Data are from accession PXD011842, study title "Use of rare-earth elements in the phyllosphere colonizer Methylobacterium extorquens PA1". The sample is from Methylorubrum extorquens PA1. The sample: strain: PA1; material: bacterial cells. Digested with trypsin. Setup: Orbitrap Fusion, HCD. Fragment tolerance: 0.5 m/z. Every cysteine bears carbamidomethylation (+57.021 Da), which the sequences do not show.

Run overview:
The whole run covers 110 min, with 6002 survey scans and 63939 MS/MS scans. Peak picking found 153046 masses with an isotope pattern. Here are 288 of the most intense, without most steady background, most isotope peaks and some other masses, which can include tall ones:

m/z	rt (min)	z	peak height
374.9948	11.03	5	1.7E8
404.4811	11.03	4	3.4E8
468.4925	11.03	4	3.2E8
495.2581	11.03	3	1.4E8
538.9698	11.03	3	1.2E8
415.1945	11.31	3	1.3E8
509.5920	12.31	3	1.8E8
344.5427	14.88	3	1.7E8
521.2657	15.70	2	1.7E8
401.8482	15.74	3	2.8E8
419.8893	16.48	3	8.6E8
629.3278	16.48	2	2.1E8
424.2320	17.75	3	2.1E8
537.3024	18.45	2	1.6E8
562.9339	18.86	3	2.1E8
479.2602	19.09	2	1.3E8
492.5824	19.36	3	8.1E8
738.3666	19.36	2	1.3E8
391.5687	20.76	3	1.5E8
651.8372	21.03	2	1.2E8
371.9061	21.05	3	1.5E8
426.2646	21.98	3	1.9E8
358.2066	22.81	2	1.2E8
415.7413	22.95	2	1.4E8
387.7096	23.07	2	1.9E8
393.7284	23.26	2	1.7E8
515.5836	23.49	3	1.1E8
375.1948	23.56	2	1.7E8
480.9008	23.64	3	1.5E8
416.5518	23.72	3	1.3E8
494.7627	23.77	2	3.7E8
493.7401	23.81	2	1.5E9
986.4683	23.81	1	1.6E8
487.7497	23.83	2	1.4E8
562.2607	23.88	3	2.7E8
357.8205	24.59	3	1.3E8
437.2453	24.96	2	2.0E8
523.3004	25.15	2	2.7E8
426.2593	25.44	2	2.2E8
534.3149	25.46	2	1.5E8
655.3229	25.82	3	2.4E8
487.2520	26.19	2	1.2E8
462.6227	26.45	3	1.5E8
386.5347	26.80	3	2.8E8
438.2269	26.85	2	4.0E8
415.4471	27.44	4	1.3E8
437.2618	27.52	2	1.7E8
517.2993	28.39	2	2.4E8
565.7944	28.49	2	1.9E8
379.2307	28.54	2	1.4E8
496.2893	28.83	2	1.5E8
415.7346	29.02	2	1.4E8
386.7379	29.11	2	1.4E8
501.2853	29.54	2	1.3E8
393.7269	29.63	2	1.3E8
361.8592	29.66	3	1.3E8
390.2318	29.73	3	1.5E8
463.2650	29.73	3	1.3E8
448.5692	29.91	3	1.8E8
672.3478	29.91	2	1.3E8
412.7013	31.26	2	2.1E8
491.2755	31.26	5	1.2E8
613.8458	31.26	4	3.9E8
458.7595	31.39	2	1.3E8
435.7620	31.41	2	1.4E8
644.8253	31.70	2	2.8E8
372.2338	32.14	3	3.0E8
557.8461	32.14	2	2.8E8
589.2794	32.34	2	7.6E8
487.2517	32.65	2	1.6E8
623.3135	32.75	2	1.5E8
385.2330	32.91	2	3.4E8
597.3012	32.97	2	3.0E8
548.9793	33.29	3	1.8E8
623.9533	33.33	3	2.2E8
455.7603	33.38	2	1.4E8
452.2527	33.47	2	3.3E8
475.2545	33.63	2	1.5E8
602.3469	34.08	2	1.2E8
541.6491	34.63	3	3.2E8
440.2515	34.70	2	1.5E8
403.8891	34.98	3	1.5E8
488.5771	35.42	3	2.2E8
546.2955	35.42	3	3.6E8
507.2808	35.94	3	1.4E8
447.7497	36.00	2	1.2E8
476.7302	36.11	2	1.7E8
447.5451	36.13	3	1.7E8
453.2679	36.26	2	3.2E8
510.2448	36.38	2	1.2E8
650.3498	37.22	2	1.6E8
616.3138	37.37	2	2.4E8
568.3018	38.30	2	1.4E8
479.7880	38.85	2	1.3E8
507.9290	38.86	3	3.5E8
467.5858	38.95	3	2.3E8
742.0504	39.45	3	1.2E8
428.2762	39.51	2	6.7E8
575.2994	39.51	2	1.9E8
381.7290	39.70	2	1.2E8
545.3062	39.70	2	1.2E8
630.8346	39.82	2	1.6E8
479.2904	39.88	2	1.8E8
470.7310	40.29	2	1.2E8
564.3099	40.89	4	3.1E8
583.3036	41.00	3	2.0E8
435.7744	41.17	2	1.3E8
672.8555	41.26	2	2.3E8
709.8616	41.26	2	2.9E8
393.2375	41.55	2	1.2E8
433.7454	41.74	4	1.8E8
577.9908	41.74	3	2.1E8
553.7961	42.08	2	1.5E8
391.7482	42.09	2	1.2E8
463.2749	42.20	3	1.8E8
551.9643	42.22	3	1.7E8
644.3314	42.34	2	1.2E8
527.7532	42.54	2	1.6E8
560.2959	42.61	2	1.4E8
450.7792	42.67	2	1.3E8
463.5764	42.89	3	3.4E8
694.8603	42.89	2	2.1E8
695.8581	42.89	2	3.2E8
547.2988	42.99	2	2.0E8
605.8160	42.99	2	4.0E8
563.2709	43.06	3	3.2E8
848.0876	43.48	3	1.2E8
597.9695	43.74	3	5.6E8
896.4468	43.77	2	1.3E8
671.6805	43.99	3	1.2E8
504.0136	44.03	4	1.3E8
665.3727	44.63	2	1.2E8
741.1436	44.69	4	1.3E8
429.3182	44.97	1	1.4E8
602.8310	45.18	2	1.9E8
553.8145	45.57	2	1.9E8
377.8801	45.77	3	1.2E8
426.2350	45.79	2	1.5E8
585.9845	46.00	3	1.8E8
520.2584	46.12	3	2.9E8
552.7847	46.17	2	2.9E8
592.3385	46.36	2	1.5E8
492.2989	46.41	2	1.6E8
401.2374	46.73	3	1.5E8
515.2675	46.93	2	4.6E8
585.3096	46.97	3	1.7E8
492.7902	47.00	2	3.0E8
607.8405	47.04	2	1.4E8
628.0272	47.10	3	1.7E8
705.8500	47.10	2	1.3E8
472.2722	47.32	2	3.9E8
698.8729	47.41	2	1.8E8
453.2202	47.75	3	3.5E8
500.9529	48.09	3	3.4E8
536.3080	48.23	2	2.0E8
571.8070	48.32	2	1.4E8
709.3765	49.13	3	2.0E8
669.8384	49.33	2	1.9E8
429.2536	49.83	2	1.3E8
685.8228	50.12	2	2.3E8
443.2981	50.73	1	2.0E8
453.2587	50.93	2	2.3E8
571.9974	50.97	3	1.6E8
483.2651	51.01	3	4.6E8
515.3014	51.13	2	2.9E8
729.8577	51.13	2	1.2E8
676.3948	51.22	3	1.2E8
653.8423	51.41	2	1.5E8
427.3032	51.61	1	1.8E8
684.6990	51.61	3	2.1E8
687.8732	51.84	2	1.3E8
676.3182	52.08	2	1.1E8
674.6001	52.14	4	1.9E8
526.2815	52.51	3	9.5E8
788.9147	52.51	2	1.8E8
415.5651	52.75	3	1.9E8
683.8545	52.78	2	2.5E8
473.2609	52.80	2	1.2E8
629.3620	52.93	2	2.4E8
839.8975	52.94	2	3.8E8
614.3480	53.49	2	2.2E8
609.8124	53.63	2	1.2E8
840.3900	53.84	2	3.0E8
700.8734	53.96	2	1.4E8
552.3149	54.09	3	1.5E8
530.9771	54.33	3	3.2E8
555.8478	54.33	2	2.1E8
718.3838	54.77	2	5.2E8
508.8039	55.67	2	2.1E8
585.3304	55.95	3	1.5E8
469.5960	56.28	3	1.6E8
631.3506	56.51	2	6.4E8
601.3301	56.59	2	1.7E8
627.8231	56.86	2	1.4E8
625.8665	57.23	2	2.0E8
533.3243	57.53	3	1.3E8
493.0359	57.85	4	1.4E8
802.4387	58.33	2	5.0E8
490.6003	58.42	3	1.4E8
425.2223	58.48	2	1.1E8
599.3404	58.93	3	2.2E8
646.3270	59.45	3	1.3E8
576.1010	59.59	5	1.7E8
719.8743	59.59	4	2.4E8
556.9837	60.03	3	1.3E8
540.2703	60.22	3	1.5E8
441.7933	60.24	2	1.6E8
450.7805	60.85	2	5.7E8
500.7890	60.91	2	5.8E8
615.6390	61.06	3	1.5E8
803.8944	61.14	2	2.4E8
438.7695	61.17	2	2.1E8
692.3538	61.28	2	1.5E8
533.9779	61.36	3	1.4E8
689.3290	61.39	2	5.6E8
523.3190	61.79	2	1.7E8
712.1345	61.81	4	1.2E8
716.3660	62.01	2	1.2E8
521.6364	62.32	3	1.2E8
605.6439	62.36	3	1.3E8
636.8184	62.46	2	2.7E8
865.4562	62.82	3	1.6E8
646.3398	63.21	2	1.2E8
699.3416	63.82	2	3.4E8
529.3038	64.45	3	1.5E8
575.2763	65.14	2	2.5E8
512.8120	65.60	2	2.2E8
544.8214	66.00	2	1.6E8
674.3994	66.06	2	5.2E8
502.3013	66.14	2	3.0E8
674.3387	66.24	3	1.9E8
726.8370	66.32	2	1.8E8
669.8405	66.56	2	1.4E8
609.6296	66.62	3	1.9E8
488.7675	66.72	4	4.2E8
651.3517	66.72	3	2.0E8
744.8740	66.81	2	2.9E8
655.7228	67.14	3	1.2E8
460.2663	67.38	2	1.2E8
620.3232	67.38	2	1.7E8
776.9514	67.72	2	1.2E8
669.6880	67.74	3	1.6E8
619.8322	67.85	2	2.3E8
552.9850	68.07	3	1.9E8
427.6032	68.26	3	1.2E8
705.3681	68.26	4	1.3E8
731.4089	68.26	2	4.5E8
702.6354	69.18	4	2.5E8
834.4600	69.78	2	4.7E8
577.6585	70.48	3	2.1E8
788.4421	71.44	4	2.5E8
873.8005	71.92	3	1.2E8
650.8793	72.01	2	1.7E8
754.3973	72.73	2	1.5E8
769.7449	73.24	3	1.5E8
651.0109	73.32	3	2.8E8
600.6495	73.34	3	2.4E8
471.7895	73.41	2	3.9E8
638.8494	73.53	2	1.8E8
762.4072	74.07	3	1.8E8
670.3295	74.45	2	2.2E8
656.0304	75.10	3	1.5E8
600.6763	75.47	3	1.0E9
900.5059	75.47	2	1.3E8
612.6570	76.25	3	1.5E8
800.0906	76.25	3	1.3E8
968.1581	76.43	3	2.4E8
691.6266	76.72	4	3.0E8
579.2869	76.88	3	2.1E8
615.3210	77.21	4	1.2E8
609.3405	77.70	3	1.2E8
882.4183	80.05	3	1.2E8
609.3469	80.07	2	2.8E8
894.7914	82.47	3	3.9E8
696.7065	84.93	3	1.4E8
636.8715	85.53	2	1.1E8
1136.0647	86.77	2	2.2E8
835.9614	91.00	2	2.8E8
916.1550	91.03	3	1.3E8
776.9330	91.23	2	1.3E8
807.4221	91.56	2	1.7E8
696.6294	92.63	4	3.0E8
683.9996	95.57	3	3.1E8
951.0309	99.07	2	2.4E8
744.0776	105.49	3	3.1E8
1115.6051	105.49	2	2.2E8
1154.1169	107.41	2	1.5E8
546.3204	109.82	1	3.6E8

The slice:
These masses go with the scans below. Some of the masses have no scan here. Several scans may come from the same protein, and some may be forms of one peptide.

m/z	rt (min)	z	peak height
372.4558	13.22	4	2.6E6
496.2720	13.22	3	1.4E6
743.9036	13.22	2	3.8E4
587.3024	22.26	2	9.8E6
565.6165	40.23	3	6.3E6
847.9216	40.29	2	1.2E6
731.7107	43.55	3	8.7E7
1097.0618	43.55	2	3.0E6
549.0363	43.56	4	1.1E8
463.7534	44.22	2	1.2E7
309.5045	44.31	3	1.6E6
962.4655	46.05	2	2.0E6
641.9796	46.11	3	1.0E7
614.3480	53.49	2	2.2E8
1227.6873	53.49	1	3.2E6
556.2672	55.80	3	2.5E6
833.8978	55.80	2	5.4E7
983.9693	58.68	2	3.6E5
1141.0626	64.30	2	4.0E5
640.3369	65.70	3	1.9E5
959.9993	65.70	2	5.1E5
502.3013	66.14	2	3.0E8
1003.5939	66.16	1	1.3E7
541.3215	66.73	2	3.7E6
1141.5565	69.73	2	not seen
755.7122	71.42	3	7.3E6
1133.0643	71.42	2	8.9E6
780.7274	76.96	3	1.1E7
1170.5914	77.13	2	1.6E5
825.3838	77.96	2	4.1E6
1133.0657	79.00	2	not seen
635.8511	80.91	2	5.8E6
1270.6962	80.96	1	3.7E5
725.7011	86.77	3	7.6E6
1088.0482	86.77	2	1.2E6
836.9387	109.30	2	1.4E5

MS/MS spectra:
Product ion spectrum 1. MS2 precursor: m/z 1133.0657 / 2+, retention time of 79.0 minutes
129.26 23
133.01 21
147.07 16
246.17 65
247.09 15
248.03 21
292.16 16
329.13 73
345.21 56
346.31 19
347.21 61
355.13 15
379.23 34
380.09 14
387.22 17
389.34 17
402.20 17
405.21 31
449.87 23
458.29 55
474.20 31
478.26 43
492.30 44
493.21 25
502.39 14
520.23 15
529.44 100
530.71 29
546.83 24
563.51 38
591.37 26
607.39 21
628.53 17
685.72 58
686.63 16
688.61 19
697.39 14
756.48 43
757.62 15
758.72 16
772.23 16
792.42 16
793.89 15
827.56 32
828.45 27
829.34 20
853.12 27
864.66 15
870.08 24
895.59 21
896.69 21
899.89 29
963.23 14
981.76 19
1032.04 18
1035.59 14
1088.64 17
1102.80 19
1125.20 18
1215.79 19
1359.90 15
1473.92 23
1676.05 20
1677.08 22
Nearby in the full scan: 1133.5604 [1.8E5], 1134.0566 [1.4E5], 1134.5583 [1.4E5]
Peptide candidates:
1. VSCMLDSNGSNTTAAAGVALVVK (99%)
Protein: Methylenetetrahydrofolate dehydrogenase (mtdA, A0A1P8QVR4, Methylorubrum extorquens)
Peaks accounted for:
129.26 y1-H2O
147.07 y1
246.17 y2
329.13 b3-H2O
345.21 y3
347.21 b3
458.29 y4
478.26 b4
529.44 y5
591.37 b5
628.53 y6
685.72 y7
686.63 y7 isotope
756.48 y8
757.62 y8 isotope
827.56 y9

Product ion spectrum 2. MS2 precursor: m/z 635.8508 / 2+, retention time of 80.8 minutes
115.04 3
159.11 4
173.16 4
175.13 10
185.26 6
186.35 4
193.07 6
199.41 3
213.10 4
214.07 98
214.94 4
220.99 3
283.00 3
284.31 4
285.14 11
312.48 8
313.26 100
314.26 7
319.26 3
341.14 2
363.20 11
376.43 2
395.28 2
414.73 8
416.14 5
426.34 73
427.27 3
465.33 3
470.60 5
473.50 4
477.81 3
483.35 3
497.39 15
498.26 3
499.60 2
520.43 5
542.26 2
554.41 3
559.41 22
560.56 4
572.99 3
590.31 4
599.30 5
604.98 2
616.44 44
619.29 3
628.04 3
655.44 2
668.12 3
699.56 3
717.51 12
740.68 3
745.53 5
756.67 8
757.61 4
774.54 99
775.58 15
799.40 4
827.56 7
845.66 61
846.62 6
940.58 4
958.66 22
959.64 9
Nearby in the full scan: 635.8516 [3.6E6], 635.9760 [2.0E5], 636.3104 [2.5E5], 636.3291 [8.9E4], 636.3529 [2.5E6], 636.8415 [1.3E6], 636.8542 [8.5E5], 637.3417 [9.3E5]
Peptide candidates:
1. (carb)-AVVLAGTGPVGMR (90%)
Protein: Methylenetetrahydrofolate dehydrogenase (mtdA, A0A1P8QVR4, Methylorubrum extorquens)
Peaks accounted for:
115.04 b1
175.13 y1
214.07 b2
285.14 a3
313.26 b3
363.20 y3
426.34 b4
427.27 b4 isotope
497.39 b5
498.26 b5 isotope
542.26 y5-NH3
554.41 b6
559.41 y5
560.56 y5 isotope
599.30 y6-NH3
616.44 y6
655.44 b7
699.56 y7-H2O
717.51 y7
774.54 y8
775.58 y8 isotope
827.56 y9-H2O
845.66 y9
846.62 y9 isotope
940.58 y10-H2O
958.66 y10
959.64 y10 isotope

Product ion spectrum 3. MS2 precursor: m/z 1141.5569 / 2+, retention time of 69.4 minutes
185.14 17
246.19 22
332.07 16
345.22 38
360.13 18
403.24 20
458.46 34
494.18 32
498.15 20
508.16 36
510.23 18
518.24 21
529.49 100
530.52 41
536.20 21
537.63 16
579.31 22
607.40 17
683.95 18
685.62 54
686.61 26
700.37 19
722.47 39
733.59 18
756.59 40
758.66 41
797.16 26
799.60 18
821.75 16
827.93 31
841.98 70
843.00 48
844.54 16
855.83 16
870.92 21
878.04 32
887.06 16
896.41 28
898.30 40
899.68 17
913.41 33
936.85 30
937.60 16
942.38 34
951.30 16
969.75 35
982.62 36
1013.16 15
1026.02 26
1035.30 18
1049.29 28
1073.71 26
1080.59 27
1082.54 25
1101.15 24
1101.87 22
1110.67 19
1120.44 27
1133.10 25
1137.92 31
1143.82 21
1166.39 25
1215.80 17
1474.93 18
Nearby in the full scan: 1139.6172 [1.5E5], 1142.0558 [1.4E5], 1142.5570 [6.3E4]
Compared with scan 1, the neutral mass is about 16.98 Da heavier. The peaks in common include scan 1's y2, y3, y4, y5, y7, y8 and y9.
Peptide candidates:
1. VSCM(ox)LDSNGSN(deam)TTAAAGVALVVK (50%)
2. VSCM(ox)LDSN(deam)GSNTTAAAGVALVVK (45%)
Protein: Methylenetetrahydrofolate dehydrogenase (mtdA, A0A1P8QVR4, Methylorubrum extorquens)
Peaks accounted for, assuming the first:
246.19 y2
345.22 y3
458.46 y4
494.18 b4
529.49 y5
530.52 y5 isotope
579.31 a5
607.40 b5
685.62 y7
686.61 y7 isotope
722.47 b6
756.59 y8
827.93 y9
1215.80 y13

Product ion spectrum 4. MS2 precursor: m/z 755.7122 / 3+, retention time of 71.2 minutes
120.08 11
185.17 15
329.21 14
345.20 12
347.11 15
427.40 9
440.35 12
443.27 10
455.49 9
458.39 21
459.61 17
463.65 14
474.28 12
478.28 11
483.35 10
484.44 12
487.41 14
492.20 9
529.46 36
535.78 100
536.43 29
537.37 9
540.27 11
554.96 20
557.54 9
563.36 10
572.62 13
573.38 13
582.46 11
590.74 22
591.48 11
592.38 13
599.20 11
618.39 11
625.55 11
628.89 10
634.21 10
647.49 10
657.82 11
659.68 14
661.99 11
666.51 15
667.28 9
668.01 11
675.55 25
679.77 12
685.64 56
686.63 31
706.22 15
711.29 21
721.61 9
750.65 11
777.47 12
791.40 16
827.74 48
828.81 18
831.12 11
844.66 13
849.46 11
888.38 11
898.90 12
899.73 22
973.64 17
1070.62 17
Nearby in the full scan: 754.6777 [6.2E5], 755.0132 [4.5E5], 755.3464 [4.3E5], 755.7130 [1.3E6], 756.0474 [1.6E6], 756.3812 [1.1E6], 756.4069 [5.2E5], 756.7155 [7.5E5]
The same neutral mass as scan 1, in a different charge state, but 8 min earlier. The peaks in common include scan 1's b3, b4, b5, y3, y4, y5, y7 and y9.
Peptide candidates:
1. VSCMLDSNGSNTTAAAGVALVVK (99%)
Protein: Methylenetetrahydrofolate dehydrogenase (mtdA, A0A1P8QVR4, Methylorubrum extorquens)
Peaks accounted for:
329.21 b3-H2O
345.20 y3
347.11 b3
440.35 y4-H2O
458.39 y4
478.28 b4
529.46 y5
573.38 b5-H2O
591.48 b5
675.55 b13-H2O++
685.64 y7
686.63 y7 isotope
706.22 b6
827.74 y9
828.81 y9 isotope

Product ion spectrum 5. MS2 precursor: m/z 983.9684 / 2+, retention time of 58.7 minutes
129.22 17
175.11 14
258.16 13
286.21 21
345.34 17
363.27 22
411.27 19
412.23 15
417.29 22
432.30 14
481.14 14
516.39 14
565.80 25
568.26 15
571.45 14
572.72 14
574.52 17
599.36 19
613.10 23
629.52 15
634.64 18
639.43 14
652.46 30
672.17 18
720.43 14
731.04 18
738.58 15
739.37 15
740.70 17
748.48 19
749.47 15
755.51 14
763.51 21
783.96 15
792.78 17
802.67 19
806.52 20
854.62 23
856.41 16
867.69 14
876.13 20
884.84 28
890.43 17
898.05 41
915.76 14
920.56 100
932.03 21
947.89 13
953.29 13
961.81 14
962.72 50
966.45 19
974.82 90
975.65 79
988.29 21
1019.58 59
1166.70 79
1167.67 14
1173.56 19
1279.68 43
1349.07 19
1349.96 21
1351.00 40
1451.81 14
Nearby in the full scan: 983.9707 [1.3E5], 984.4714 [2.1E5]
Peptide candidates:
1. (carb)-EKQSTAIFVGGGDMAAGER (50%)
Protein: Methylenetetrahydrofolate dehydrogenase (mtdA, A0A1P8QVR4, Methylorubrum extorquens), if the peptide is right
Peaks accounted for:
411.27 b3-H2O
432.30 y4 or y9++
516.39 b4
599.36 b5-H2O
749.47 y7
806.52 y8
898.05 y18++
920.56 y10
974.82 precursor-H2O++
1019.58 y11
1166.70 y12
1167.67 y12 isotope
1279.68 y13
1351.00 y14
1451.81 y15

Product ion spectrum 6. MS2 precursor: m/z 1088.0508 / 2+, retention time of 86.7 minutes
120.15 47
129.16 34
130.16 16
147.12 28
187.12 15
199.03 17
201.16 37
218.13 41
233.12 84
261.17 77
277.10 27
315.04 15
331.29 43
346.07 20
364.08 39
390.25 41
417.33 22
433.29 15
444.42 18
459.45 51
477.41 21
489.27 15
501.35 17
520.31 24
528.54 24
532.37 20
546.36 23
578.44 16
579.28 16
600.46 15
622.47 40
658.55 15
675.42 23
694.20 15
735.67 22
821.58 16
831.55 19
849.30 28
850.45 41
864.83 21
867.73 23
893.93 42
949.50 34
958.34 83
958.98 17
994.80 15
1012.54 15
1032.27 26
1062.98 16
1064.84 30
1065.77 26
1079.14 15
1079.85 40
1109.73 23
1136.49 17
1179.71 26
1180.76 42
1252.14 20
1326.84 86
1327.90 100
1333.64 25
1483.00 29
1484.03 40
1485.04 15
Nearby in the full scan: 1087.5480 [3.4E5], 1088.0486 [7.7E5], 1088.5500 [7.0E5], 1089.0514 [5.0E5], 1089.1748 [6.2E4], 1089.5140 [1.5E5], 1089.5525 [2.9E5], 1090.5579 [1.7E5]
Peptide candidates:
1. LFESSEGVFDAEEIYKLAK (99%)
Protein: Methylenetetrahydrofolate dehydrogenase (mtdA, A0A1P8QVR4, Methylorubrum extorquens)
Peaks accounted for:
120.15 immonium F
129.16 y1-H2O
147.12 y1
218.13 y2
233.12 a2
261.17 b2
331.29 y3
390.25 b3
459.45 y4
477.41 b4
546.36 b5-H2O
622.47 y5
675.42 b6-H2O
735.67 y6
821.58 a8
831.55 b8-H2O
849.30 b8
893.93 y16++
958.34 y17++
1064.84 y9
1079.14 precursor-H2O++
1179.71 y10
1326.84 y11
1483.00 y13

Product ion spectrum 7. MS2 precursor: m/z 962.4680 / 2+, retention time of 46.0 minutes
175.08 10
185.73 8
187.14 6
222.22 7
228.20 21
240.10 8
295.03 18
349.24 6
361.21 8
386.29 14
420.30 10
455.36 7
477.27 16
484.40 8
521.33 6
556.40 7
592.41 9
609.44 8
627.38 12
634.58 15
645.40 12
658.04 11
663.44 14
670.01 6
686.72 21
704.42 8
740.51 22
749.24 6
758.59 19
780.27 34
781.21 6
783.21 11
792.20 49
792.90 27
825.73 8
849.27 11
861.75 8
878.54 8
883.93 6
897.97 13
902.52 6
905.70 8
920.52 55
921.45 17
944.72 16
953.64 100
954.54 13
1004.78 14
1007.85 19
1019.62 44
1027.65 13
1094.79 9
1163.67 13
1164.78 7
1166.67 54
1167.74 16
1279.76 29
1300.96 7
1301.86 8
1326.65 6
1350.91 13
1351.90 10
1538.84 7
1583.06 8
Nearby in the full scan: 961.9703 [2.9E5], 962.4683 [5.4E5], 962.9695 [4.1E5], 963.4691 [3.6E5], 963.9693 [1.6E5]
Peptide candidates:
1. EKQSTAIFVGGGDMAAGER (99%)
Protein: Methylenetetrahydrofolate dehydrogenase (mtdA, A0A1P8QVR4, Methylorubrum extorquens)
Peaks accounted for:
361.21 y3
386.29 b3
455.36 b4-H2O
556.40 b5-H2O
627.38 b6-H2O
634.58 y6
645.40 b6
740.51 b7-H2O
758.59 b7
902.52 y10-H2O
905.70 b8
920.52 y10
921.45 y10 isotope
953.64 precursor-H2O++
1004.78 b9
1019.62 y11
1166.67 y12
1167.74 y12 isotope
1279.76 y13
1350.91 y14
1351.90 y14 isotope
1538.84 y16

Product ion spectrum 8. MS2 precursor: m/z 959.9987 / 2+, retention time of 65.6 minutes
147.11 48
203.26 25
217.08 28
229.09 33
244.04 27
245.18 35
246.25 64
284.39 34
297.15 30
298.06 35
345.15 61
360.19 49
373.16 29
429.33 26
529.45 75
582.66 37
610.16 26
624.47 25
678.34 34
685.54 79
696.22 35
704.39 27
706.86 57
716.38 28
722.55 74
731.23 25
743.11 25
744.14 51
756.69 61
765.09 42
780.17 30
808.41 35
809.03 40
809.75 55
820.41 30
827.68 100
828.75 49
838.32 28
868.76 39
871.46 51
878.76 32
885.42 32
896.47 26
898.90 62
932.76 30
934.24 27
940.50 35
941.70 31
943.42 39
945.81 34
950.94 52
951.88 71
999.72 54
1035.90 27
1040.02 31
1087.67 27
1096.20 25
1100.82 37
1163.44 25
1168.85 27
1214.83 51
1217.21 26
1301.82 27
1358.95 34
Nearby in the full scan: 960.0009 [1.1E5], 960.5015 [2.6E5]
Against scan 4, the neutral mass is about 346.13 Da lighter. Recurring here: scan 4's y3, y5, y7 and y9. Shifted by that mass: scan 4's b5 to 245.18 (b2 here), b6 to 360.19 (b3 here).
Peptide candidates:
1. MLDSNGSNTTAAAGVALVVK (99%)
Protein: Methylenetetrahydrofolate dehydrogenase (mtdA, A0A1P8QVR4, Methylorubrum extorquens)
Peaks accounted for:
147.11 y1
217.08 a2
245.18 b2
246.25 y2
345.15 y3
360.19 b3
429.33 b4-H2O
529.45 y5
685.54 y7
756.69 y8
827.68 y9
828.75 y9 isotope
838.32 y18++
898.90 y10
950.94 precursor-H2O++
999.72 y11
1100.82 y12
1163.44 b12
1214.83 y13
1301.82 y14
1358.95 y15

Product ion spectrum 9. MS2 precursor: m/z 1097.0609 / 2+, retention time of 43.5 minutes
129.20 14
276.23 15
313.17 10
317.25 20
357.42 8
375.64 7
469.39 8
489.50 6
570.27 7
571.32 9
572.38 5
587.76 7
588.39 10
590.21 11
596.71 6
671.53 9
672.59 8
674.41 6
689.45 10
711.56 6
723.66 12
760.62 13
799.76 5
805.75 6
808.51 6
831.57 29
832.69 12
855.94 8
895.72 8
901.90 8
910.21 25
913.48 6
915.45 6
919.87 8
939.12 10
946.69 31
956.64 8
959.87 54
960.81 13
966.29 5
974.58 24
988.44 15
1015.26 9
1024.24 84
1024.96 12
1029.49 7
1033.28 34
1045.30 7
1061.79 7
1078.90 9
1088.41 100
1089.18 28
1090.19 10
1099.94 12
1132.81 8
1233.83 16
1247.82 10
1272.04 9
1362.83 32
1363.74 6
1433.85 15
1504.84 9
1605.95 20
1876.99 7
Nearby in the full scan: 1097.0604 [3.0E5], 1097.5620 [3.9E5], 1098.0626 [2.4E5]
Peptide candidates:
1. FKVNVTAAETADDASRAEAVK (99%)
Protein: Methylenetetrahydrofolate dehydrogenase (mtdA, A0A1P8QVR4, Methylorubrum extorquens)
Peaks accounted for:
129.20 y1-H2O
276.23 b2
317.25 y3
357.42 b3-H2O
489.50 b4
588.39 b5
671.53 b6-H2O
689.45 b6
760.62 y7 or b7
831.57 y8 or b8
910.21 y18++
939.12 b18++
946.69 y9
959.87 y19++
974.58 b19++
1088.41 precursor-H2O++
1132.81 b11 or y11
1233.83 y12
1247.82 b12
1362.83 y13
1363.74 y13 isotope
1433.85 y14 or b14
1504.84 y15
1605.95 y16
1876.99 b18

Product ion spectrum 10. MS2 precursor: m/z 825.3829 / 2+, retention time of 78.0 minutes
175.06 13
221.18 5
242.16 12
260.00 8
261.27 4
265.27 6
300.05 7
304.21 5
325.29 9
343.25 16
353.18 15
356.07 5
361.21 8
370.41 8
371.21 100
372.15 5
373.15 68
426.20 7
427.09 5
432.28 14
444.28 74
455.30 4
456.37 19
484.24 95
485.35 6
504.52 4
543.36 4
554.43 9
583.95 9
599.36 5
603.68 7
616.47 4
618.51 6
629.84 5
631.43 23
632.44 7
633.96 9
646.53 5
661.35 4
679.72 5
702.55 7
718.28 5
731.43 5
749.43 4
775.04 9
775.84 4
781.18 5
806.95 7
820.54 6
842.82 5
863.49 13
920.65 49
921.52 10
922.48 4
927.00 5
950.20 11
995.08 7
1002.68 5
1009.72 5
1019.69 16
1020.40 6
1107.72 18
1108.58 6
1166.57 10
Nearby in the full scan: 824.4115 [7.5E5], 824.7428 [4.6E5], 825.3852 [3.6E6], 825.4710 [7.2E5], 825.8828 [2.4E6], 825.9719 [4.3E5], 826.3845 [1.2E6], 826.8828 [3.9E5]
Against scan 7, the neutral mass is about 274.17 Da lighter. Shared peaks include scan 7's y3, y10, y11 and y12. Shifted by that mass: scan 7's b6 to 371.21 (b4 here), b7 to 484.24 (b5 here), b8 to 631.43 (b6 here).
Peptide candidates:
1. (pyro)-QSTAIFVGGGDMAAGER (99%)
Protein: Methylenetetrahydrofolate dehydrogenase (mtdA, A0A1P8QVR4, Methylorubrum extorquens)
Peaks accounted for:
175.06 y1
300.05 b3
304.21 y2
343.25 a4 or y3-H2O
353.18 b4-H2O
361.21 y3
371.21 b4
372.15 b4 isotope
432.28 y4
456.37 a5
484.24 b5
583.95 y12++
616.47 y6-H2O
631.43 b6
632.44 b6 isotope
702.55 a7
731.43 y7-H2O
749.43 y7
863.49 y9
920.65 y10
921.52 y10 isotope
1019.69 y11
1166.57 y12

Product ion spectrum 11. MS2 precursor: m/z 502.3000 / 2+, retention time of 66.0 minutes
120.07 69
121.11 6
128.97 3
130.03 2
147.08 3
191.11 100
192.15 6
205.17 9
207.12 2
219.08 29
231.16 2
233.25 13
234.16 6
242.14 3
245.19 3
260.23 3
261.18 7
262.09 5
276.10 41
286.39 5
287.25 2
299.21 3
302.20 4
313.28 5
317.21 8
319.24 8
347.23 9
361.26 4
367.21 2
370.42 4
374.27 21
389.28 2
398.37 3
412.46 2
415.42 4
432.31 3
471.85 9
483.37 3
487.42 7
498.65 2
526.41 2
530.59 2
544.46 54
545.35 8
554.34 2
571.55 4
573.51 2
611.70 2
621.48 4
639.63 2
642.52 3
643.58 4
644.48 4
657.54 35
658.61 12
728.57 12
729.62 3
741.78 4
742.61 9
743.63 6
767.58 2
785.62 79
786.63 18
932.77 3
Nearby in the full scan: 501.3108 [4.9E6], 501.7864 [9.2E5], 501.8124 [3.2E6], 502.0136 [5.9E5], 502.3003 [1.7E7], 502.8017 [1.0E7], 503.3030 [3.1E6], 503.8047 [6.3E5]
Peptide candidates:
1. AFGALGIGGLK (99%)
Protein: Methylenetetrahydrofolate dehydrogenase (mtdA, A0A1P8QVR4, Methylorubrum extorquens)
Peaks accounted for:
120.07 immonium F
147.08 y1
191.11 a2
219.08 b2
260.23 y2
276.10 b3
317.21 y3
319.24 a4
347.23 b4
374.27 y4
432.31 a5
487.42 y5
526.41 y6-H2O
544.46 y6
545.35 y6 isotope
657.54 y7
658.61 y7 isotope
728.57 y8
729.62 y8 isotope
767.58 y9-H2O
785.62 y9
786.63 y9 isotope
932.77 y10

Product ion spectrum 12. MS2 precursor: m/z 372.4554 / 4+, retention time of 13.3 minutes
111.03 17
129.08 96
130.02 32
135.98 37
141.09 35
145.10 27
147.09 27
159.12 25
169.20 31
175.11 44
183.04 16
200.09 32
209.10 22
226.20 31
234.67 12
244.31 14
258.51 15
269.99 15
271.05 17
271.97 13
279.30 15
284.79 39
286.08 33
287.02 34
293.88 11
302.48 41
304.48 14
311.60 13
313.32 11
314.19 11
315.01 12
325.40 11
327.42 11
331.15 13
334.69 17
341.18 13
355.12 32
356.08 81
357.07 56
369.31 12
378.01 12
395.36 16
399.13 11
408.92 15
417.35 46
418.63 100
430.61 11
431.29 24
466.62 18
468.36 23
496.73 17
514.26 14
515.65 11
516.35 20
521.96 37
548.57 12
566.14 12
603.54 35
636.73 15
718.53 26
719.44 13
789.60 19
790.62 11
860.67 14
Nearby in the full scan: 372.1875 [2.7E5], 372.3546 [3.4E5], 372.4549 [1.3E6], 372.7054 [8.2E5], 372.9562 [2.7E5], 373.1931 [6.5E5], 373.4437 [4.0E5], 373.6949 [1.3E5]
Peptide candidates:
1. LDKAQAAADSVNKR (99%)
Protein: Methylenetetrahydrofolate dehydrogenase (mtdA, A0A1P8QVR4, Methylorubrum extorquens)
Peaks accounted for:
175.11 y1
302.48 y5++
395.36 y7++
417.35 y3
466.62 y9++
516.35 y4
566.14 y11++
603.54 y5
718.53 y6
719.44 y6 isotope
789.60 y7
790.62 y7 isotope
860.67 y8

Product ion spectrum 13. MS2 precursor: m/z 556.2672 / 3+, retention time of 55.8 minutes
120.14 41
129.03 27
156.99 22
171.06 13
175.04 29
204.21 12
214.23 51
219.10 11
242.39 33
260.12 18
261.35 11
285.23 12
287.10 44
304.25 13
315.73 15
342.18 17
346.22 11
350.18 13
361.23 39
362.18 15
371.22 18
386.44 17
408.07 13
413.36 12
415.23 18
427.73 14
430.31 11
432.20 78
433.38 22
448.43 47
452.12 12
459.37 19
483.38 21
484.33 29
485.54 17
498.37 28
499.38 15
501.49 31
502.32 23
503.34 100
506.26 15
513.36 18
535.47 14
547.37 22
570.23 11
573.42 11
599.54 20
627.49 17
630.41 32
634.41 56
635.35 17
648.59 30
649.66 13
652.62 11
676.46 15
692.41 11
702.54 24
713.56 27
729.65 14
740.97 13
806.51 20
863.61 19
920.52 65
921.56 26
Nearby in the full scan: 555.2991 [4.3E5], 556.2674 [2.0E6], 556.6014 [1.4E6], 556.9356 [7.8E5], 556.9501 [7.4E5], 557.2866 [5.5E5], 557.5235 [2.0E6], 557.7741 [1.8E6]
Relative to scan 10, this peptide measures about 17.03 Da heavier. Shared peaks include that scan's y1, y2, y3, y9 and y10. Shifted by that mass: that scan's b5 to 501.49, b6 to 648.59.
Peptide candidates:
1. QSTAIFVGGGDMAAGER (99%)
Protein: Methylenetetrahydrofolate dehydrogenase (mtdA, A0A1P8QVR4, Methylorubrum extorquens)
Peaks accounted for:
120.14 immonium F
175.04 y1
304.25 y2
361.23 y3
371.22 b4-NH3
415.23 y4-NH3
432.20 y4 or y9++
483.38 b5-H2O
484.33 b5-NH3
501.49 b5
503.34 y5
630.41 b6-H2O
634.41 y6
635.35 y6 isotope
648.59 b6
649.66 b6 isotope
806.51 y8
863.61 y9
920.52 y10
921.56 y10 isotope

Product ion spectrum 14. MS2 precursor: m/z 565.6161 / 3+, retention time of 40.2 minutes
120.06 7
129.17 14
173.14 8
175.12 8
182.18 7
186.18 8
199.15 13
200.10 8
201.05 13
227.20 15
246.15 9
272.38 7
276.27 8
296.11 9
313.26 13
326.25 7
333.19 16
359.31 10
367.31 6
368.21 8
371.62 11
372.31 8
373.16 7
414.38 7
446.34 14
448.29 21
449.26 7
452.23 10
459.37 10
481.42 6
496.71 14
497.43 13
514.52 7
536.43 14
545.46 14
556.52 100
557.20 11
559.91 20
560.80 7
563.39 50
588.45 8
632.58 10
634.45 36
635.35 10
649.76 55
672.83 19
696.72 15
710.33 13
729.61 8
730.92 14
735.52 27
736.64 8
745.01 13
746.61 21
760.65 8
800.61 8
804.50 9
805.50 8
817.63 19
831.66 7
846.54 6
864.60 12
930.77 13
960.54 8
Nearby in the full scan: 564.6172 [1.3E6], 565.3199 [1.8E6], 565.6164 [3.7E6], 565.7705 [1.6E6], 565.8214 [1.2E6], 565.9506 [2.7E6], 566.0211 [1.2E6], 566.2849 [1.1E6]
Compared with scan 9, this peptide measures about 498.28 Da lighter. Shared peaks include that scan's b2 and b5. Moved by the same mass, divided by the ion's charge: that scan's y9 to 448.29 (y4 here), y12 to 735.52 (y7 here), y13 to 864.60 (y8 here), y19++ to 710.33 (y14++ here).
Peptide candidates:
1. FKVNVTAAETADDASR (99%)
Protein: Methylenetetrahydrofolate dehydrogenase (mtdA, A0A1P8QVR4, Methylorubrum extorquens)
Peaks accounted for:
175.12 y1
276.27 b2
333.19 y3
448.29 y4
449.26 y4 isotope
459.37 y9-H2O++
559.91 precursor-H2O+++
563.39 y5
588.45 b5
634.45 y6
635.35 y6 isotope
710.33 y14++
735.52 y7
736.64 y7 isotope
760.65 b7
831.66 b8
846.54 y8-H2O
864.60 y8
960.54 b9

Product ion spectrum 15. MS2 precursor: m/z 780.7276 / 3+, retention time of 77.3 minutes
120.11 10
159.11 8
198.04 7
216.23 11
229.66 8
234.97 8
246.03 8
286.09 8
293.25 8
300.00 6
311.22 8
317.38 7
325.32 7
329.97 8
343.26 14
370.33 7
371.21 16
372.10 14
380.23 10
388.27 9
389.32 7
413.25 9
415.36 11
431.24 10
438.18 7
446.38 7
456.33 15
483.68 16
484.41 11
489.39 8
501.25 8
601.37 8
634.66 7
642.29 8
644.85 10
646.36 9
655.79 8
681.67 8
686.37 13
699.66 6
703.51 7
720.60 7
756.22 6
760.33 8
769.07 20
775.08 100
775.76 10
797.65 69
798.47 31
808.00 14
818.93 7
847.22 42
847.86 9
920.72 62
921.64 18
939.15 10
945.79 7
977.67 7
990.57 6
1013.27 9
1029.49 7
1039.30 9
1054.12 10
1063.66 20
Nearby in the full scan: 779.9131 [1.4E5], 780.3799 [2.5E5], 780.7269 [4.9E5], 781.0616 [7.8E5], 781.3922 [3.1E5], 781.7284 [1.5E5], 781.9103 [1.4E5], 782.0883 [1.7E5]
Peptide candidates:
1. QSTAIFVGGGDMAAGERVFEAVK (99%)
Protein: Methylenetetrahydrofolate dehydrogenase (mtdA, A0A1P8QVR4, Methylorubrum extorquens)
Peaks accounted for:
120.11 immonium F
159.11 y3++ or b3++
198.04 b2-H2O
216.23 b2
246.03 y2
371.21 b4-NH3
388.27 b4
446.38 y4
489.39 y8++
501.25 b5
644.85 b14-H2O++
769.07 y15++
775.08 precursor-H2O+++
797.65 y16++
847.22 y17++
920.72 y18++
939.15 b19-H2O++
977.67 y8
1054.12 y21-H2O++

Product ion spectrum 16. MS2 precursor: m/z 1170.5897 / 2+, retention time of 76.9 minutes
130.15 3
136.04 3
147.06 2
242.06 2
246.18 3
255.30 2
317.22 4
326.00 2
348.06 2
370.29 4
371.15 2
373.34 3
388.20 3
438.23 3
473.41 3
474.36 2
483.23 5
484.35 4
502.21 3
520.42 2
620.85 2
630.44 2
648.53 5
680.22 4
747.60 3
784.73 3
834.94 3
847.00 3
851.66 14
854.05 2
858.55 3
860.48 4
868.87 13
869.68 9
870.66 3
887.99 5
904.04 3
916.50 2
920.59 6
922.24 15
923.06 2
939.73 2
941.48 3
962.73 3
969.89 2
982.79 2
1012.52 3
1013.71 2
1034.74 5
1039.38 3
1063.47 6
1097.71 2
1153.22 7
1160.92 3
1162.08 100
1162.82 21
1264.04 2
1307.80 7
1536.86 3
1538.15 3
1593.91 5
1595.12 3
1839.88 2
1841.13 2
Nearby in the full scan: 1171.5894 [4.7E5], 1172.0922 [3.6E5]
Same neutral mass as scan 15, at another charge and at about the same time. The peaks in common include that scan's b4, y2, y17++ and y18++.
Peptide candidates:
1. QSTAIFVGGGDMAAGERVFEAVK (99%)
Protein: Methylenetetrahydrofolate dehydrogenase (mtdA, A0A1P8QVR4, Methylorubrum extorquens)
Peaks accounted for:
130.15 y1-NH3
147.06 y1
246.18 y2
370.29 b4-H2O
388.20 b4
473.41 a5
483.23 b5-H2O
630.44 b6-H2O
648.53 b6
747.60 b7
847.00 y17++
920.59 y18++
1034.74 y9
1307.80 y12
1536.86 y15
1593.91 y16
1839.88 y18

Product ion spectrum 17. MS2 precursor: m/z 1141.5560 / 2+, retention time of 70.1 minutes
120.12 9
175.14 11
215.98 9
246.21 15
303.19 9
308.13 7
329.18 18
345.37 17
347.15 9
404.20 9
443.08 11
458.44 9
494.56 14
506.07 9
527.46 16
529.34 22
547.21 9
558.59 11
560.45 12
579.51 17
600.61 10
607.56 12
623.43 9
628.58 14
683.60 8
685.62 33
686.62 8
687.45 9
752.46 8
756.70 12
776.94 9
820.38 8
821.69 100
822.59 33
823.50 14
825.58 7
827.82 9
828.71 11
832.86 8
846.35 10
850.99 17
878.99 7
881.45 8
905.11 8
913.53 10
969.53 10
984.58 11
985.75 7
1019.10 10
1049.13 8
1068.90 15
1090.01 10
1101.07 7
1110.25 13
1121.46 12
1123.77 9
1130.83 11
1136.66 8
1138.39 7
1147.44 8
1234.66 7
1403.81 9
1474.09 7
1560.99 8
Relative to scan 1, this peptide measures about 16.98 Da heavier. Recurring here: that scan's y2, y3, y4, y5, y6, y7, y8 and y9.
Peptide candidates:
1. VSCM(ox)LDSN(deam)GSNTTAAAGVALVVK (70%)
2. VSCM(ox)LDSNGSN(deam)TTAAAGVALVVK (25%)
Protein: Methylenetetrahydrofolate dehydrogenase (mtdA, A0A1P8QVR4, Methylorubrum extorquens)
Peaks accounted for, assuming the first:
246.21 y2
329.18 b3-H2O
345.37 y3
347.15 b3
458.44 y4
529.34 y5
579.51 a5
607.56 b5
628.58 y6
685.62 y7
686.62 y7 isotope
756.70 y8
827.82 y9
1474.09 y16
1560.99 y17

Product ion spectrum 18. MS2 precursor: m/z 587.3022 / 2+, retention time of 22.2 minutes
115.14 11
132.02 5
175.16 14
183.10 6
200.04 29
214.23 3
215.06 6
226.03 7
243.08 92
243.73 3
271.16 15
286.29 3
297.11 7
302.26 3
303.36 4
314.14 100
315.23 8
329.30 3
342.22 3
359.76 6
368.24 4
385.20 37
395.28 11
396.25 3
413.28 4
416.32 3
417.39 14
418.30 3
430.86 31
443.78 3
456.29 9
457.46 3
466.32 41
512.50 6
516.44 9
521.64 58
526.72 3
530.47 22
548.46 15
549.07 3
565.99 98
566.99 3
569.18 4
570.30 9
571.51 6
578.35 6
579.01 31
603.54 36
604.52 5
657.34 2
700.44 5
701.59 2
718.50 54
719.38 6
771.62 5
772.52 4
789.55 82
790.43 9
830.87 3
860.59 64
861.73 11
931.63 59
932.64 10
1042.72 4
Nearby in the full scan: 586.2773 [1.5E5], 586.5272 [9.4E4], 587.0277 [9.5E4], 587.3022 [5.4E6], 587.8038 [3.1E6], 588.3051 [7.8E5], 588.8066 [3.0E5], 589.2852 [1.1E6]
Against scan 12, this peptide measures about 313.20 Da lighter. Recurring here: scan 12's y4, y5, y5++, y6, y7, y7++, y8 and y9++.
Peptide candidates:
1. (carb)-AQAAADSVNKR (90%)
Protein: Methylenetetrahydrofolate dehydrogenase (mtdA, A0A1P8QVR4, Methylorubrum extorquens)
Peaks accounted for:
115.14 b1
175.16 y1
243.08 b2
302.26 y5++
303.36 y2
314.14 b3
359.76 y6++
368.24 b4-NH3
385.20 b4
395.28 y7++
417.39 y3
418.30 y3 isotope
430.86 y8++
456.29 b5
457.46 b5 isotope
466.32 y9++
516.44 y4
530.47 y10++
603.54 y5
604.52 y5 isotope
700.44 y6-H2O
701.59 y6-H2O isotope
718.50 y6
719.38 y6 isotope
789.55 y7
790.43 y7 isotope
860.59 y8
861.73 y8 isotope
931.63 y9
932.64 y9 isotope
1042.72 y10-NH3

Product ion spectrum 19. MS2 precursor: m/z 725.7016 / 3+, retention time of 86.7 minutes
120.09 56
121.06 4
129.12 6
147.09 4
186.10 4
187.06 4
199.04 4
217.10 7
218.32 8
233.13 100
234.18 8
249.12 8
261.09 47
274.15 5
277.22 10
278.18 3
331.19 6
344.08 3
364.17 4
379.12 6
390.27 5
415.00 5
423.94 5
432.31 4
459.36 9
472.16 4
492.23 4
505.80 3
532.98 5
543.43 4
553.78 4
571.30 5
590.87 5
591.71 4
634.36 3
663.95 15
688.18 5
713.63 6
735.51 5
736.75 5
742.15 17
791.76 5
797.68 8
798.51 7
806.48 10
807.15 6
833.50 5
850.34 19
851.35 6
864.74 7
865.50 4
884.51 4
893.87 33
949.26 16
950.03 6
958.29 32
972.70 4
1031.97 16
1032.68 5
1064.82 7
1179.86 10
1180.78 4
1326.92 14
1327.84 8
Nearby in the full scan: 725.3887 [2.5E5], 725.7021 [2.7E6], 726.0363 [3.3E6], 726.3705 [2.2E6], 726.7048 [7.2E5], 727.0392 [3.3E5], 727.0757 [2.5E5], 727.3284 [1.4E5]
Same neutral mass as scan 6, in a different charge state and at about the same time. Shared peaks include scan 6's b3, y2, y9, y10, y11, y16++ and y17++.
Peptide candidates:
1. LFESSEGVFDAEEIYKLAK (99%)
Protein: Methylenetetrahydrofolate dehydrogenase (mtdA, A0A1P8QVR4, Methylorubrum extorquens)
Peaks accounted for:
120.09 immonium F
218.32 y2
390.27 b3
459.36 b4-H2O or y4
532.98 y9++
663.95 y11++
713.63 y12++
742.15 y13++
806.48 y14++
850.34 y15++
864.74 y7
893.87 y16++
949.26 y17-H2O++
958.29 y17++
1031.97 y18++
1064.82 y9
1179.86 y10
1180.78 y10 isotope
1326.92 y11
1327.84 y11 isotope

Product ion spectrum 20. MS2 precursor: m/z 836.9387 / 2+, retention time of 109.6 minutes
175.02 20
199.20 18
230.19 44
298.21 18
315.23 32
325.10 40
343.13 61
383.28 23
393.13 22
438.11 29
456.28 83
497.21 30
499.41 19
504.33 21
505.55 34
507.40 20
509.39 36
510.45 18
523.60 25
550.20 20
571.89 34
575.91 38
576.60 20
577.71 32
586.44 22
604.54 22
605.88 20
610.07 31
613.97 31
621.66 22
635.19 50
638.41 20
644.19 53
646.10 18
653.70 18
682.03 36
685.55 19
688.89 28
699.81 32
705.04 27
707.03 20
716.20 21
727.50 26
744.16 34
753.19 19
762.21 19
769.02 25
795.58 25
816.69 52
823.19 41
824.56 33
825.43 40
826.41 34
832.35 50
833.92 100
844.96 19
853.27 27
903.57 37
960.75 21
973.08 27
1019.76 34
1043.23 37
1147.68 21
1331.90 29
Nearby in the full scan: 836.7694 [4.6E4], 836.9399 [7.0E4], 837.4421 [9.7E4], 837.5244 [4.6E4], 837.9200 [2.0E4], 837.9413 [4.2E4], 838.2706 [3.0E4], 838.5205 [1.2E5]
Peptide candidates:
1. SAALLAGEGAEVVLCGR (99%)
Protein: Methylenetetrahydrofolate dehydrogenase (mtdA, A0A1P8QVR4, Methylorubrum extorquens)
Peaks accounted for:
175.02 y1
230.19 b3
325.10 b4-H2O
343.13 b4
438.11 b5-H2O
456.28 b5
499.41 a6
505.55 y4
509.39 b6-H2O
586.44 y5-H2O
604.54 y5
685.55 y6-H2O or a8
832.35 y7
903.57 y8
960.75 y9

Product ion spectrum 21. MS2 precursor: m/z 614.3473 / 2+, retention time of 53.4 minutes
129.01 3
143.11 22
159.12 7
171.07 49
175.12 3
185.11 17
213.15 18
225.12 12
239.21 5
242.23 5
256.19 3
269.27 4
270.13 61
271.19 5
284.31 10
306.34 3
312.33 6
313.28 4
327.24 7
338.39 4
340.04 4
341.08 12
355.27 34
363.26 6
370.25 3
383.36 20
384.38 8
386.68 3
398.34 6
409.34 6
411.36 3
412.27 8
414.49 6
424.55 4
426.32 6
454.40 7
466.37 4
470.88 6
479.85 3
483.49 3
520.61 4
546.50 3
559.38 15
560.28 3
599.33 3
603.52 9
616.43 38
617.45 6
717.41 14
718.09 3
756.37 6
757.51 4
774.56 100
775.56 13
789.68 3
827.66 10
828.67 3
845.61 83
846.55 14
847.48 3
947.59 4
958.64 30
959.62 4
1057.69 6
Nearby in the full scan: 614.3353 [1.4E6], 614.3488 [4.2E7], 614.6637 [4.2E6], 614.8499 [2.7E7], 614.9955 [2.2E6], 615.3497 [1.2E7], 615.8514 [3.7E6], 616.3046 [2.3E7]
Relative to scan 2, this peptide measures about 43.01 Da lighter. The peaks in common include that scan's y1, y3, y5, y6, y7, y8, y9 and y10. Moved by the same mass: that scan's b2 to 171.07, b3 to 270.13, b4 to 383.36, b5 to 454.40.
Peptide candidates:
1. AVVLAGTGPVGMR (99%)
Protein: Methylenetetrahydrofolate dehydrogenase (mtdA, A0A1P8QVR4, Methylorubrum extorquens)
Peaks accounted for:
143.11 a2
171.07 b2
175.12 y1
242.23 a3
270.13 b3
306.34 y2
355.27 a4
363.26 y3
383.36 b4
426.32 a5
454.40 b5
479.85 y10++
559.38 y5
560.28 y5 isotope
599.33 y6-NH3
616.43 y6
617.45 y6 isotope
717.41 y7
756.37 y8-H2O
774.56 y8
775.56 y8 isotope
845.61 y9
846.55 y9 isotope
958.64 y10
959.62 y10 isotope
1057.69 y11

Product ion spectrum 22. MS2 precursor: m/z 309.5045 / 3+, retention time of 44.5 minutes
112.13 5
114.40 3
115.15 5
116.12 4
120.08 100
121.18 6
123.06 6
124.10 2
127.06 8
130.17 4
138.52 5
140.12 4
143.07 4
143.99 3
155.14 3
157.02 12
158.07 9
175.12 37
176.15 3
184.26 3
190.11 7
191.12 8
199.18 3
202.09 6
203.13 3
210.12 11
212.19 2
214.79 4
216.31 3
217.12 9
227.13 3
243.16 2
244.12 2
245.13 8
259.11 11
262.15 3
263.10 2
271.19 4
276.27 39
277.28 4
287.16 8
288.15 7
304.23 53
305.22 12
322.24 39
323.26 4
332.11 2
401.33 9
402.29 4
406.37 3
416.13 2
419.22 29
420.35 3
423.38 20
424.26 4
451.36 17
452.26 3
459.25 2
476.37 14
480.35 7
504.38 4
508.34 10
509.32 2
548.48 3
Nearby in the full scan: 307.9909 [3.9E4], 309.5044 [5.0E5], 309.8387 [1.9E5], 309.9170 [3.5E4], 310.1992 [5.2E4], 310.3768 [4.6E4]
Peptide candidates:
1. RFFGPFR (99%)
Protein: Methylenetetrahydrofolate dehydrogenase (mtdA, A0A1P8QVR4, Methylorubrum extorquens)
Peaks accounted for:
120.08 immonium F
175.12 y1
210.12 y3++
276.27 a2
304.23 b2 or y2-H2O
322.24 y2
401.33 y3-H2O
419.22 y3
420.35 y3 isotope
423.38 a3
451.36 b3
452.26 b3 isotope
476.37 y4
508.34 b4
509.32 b4 isotope

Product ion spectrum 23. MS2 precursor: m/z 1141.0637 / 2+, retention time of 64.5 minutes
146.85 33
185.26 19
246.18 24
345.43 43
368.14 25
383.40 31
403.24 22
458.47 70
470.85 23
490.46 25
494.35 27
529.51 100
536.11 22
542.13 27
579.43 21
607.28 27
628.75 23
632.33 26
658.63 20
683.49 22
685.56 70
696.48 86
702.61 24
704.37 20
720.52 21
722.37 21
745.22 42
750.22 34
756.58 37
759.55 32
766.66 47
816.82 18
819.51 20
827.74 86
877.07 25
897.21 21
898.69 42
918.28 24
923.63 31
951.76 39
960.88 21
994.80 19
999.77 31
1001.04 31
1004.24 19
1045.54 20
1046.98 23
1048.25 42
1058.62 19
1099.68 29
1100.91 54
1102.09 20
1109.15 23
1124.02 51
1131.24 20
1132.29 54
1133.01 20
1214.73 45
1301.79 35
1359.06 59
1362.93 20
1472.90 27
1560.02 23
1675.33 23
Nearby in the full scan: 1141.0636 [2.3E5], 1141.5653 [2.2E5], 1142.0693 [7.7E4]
Against scan 1, the neutral mass is about 16.00 Da heavier. The peaks in common include that scan's y2, y3, y4, y5, y6, y7, y8 and y9. Shifted by that mass: that scan's b4 to 494.35, b5 to 607.28.
Peptide candidates:
1. VSCM(ox)LDSNGSNTTAAAGVALVVK (99%)
Protein: Methylenetetrahydrofolate dehydrogenase (mtdA, A0A1P8QVR4, Methylorubrum extorquens)
Peaks accounted for:
246.18 y2
345.43 y3
458.47 y4
494.35 b4
529.51 y5
542.13 y12-H2O++
579.43 a5
607.28 b5
628.75 y6
685.56 y7
704.37 b6-H2O
722.37 b6
756.58 y8
827.74 y9
898.69 y10
923.63 b8
999.77 y11
1048.25 y21++
1100.91 y12
1102.09 y12 isotope
1132.29 precursor-H2O++
1133.01 precursor-NH3++
1214.73 y13
1301.79 y14
1359.06 y15
1472.90 y16
1560.02 y17

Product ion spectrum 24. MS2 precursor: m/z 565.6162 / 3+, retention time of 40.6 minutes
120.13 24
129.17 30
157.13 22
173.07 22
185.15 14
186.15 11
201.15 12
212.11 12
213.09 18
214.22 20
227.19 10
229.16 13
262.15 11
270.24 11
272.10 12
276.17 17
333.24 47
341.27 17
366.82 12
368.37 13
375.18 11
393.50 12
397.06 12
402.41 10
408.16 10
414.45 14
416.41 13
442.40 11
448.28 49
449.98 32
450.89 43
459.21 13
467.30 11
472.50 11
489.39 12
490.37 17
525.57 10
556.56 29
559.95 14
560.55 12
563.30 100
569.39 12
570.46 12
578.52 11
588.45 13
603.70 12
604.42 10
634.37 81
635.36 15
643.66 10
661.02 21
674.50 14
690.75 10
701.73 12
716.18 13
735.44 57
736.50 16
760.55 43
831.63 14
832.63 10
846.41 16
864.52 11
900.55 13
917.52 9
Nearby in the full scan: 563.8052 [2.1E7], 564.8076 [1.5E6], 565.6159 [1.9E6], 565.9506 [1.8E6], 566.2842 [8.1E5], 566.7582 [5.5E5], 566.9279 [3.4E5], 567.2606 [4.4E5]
Same precursor as scan 14 and at about the same time. Shared peaks include scan 14's b7, b8, y3, y4, y5, y6, y7 and y8.
Peptide candidates:
1. FKVNVTAAETADDASR (99%)
Protein: Methylenetetrahydrofolate dehydrogenase (mtdA, A0A1P8QVR4, Methylorubrum extorquens)
Peaks accounted for:
120.13 immonium F
157.13 y1-H2O
262.15 y2
276.17 b2
333.24 y3
368.37 y7++
416.41 b8++
448.28 y4
489.39 b4
559.95 precursor-H2O+++
563.30 y5
588.45 b5
634.37 y6
635.36 y6 isotope
661.02 y13++
735.44 y7
736.50 y7 isotope
760.55 b7
831.63 b8
864.52 y8

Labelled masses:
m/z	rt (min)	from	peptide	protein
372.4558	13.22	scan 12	LDKAQAAADSVNKR	mtdA
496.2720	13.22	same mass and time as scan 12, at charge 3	LDKAQAAADSVNKR	mtdA
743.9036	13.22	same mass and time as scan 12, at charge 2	LDKAQAAADSVNKR	mtdA
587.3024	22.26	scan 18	(carb)-AQAAADSVNKR	mtdA
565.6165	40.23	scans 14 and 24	FKVNVTAAETADDASR	mtdA
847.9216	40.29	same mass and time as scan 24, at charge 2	FKVNVTAAETADDASR	mtdA
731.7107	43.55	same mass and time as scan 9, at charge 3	FKVNVTAAETADDASRAEAVK	mtdA
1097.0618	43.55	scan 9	FKVNVTAAETADDASRAEAVK	mtdA
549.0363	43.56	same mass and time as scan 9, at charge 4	FKVNVTAAETADDASRAEAVK	mtdA
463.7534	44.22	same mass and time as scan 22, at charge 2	RFFGPFR	mtdA
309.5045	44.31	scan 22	RFFGPFR	mtdA
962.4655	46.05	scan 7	EKQSTAIFVGGGDMAAGER	mtdA
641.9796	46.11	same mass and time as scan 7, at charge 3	EKQSTAIFVGGGDMAAGER	mtdA
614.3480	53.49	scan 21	AVVLAGTGPVGMR	mtdA
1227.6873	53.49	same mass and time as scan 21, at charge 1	AVVLAGTGPVGMR	mtdA
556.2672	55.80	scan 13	QSTAIFVGGGDMAAGER	mtdA
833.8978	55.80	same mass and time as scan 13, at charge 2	QSTAIFVGGGDMAAGER	mtdA
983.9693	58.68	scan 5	(carb)-EKQSTAIFVGGGDMAAGER (uncertain)	mtdA, if the peptide is right
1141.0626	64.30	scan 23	VSCM(ox)LDSNGSNTTAAAGVALVVK	mtdA
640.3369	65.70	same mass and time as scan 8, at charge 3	MLDSNGSNTTAAAGVALVVK	mtdA
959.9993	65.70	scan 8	MLDSNGSNTTAAAGVALVVK	mtdA
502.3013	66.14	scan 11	AFGALGIGGLK	mtdA
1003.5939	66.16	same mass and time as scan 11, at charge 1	AFGALGIGGLK	mtdA
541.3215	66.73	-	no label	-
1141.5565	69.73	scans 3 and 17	VSCM(ox)LDSN(deam)GSNTTAAAGVALVVK (site uncertain)	mtdA
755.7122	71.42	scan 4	VSCMLDSNGSNTTAAAGVALVVK	mtdA
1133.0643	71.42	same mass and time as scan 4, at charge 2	VSCMLDSNGSNTTAAAGVALVVK	mtdA
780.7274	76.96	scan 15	QSTAIFVGGGDMAAGERVFEAVK	mtdA
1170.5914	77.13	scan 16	QSTAIFVGGGDMAAGERVFEAVK	mtdA
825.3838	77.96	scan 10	(pyro)-QSTAIFVGGGDMAAGER	mtdA
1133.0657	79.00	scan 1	VSCMLDSNGSNTTAAAGVALVVK	mtdA
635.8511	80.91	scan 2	(carb)-AVVLAGTGPVGMR	mtdA
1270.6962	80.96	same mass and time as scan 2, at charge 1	(carb)-AVVLAGTGPVGMR	mtdA
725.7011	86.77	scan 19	LFESSEGVFDAEEIYKLAK	mtdA
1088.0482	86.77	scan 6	LFESSEGVFDAEEIYKLAK	mtdA
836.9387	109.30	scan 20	SAALLAGEGAEVVLCGR	mtdA

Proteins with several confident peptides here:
- Scans 1, 2, 3, 4, 6, 7, 8, 9, 10, 11, 12, 13, 14, 15, 16, 17, 18, 19, 20, 21, 22, 23 and 24: 14 peptides of Methylenetetrahydrofolate dehydrogenase (mtdA, A0A1P8QVR4, Methylorubrum extorquens). These scans cover residues 57-81, 83-112, 123-152, 154-188, 246-256 and 267-285 of its 288 residues. Scan 5 may belong here too.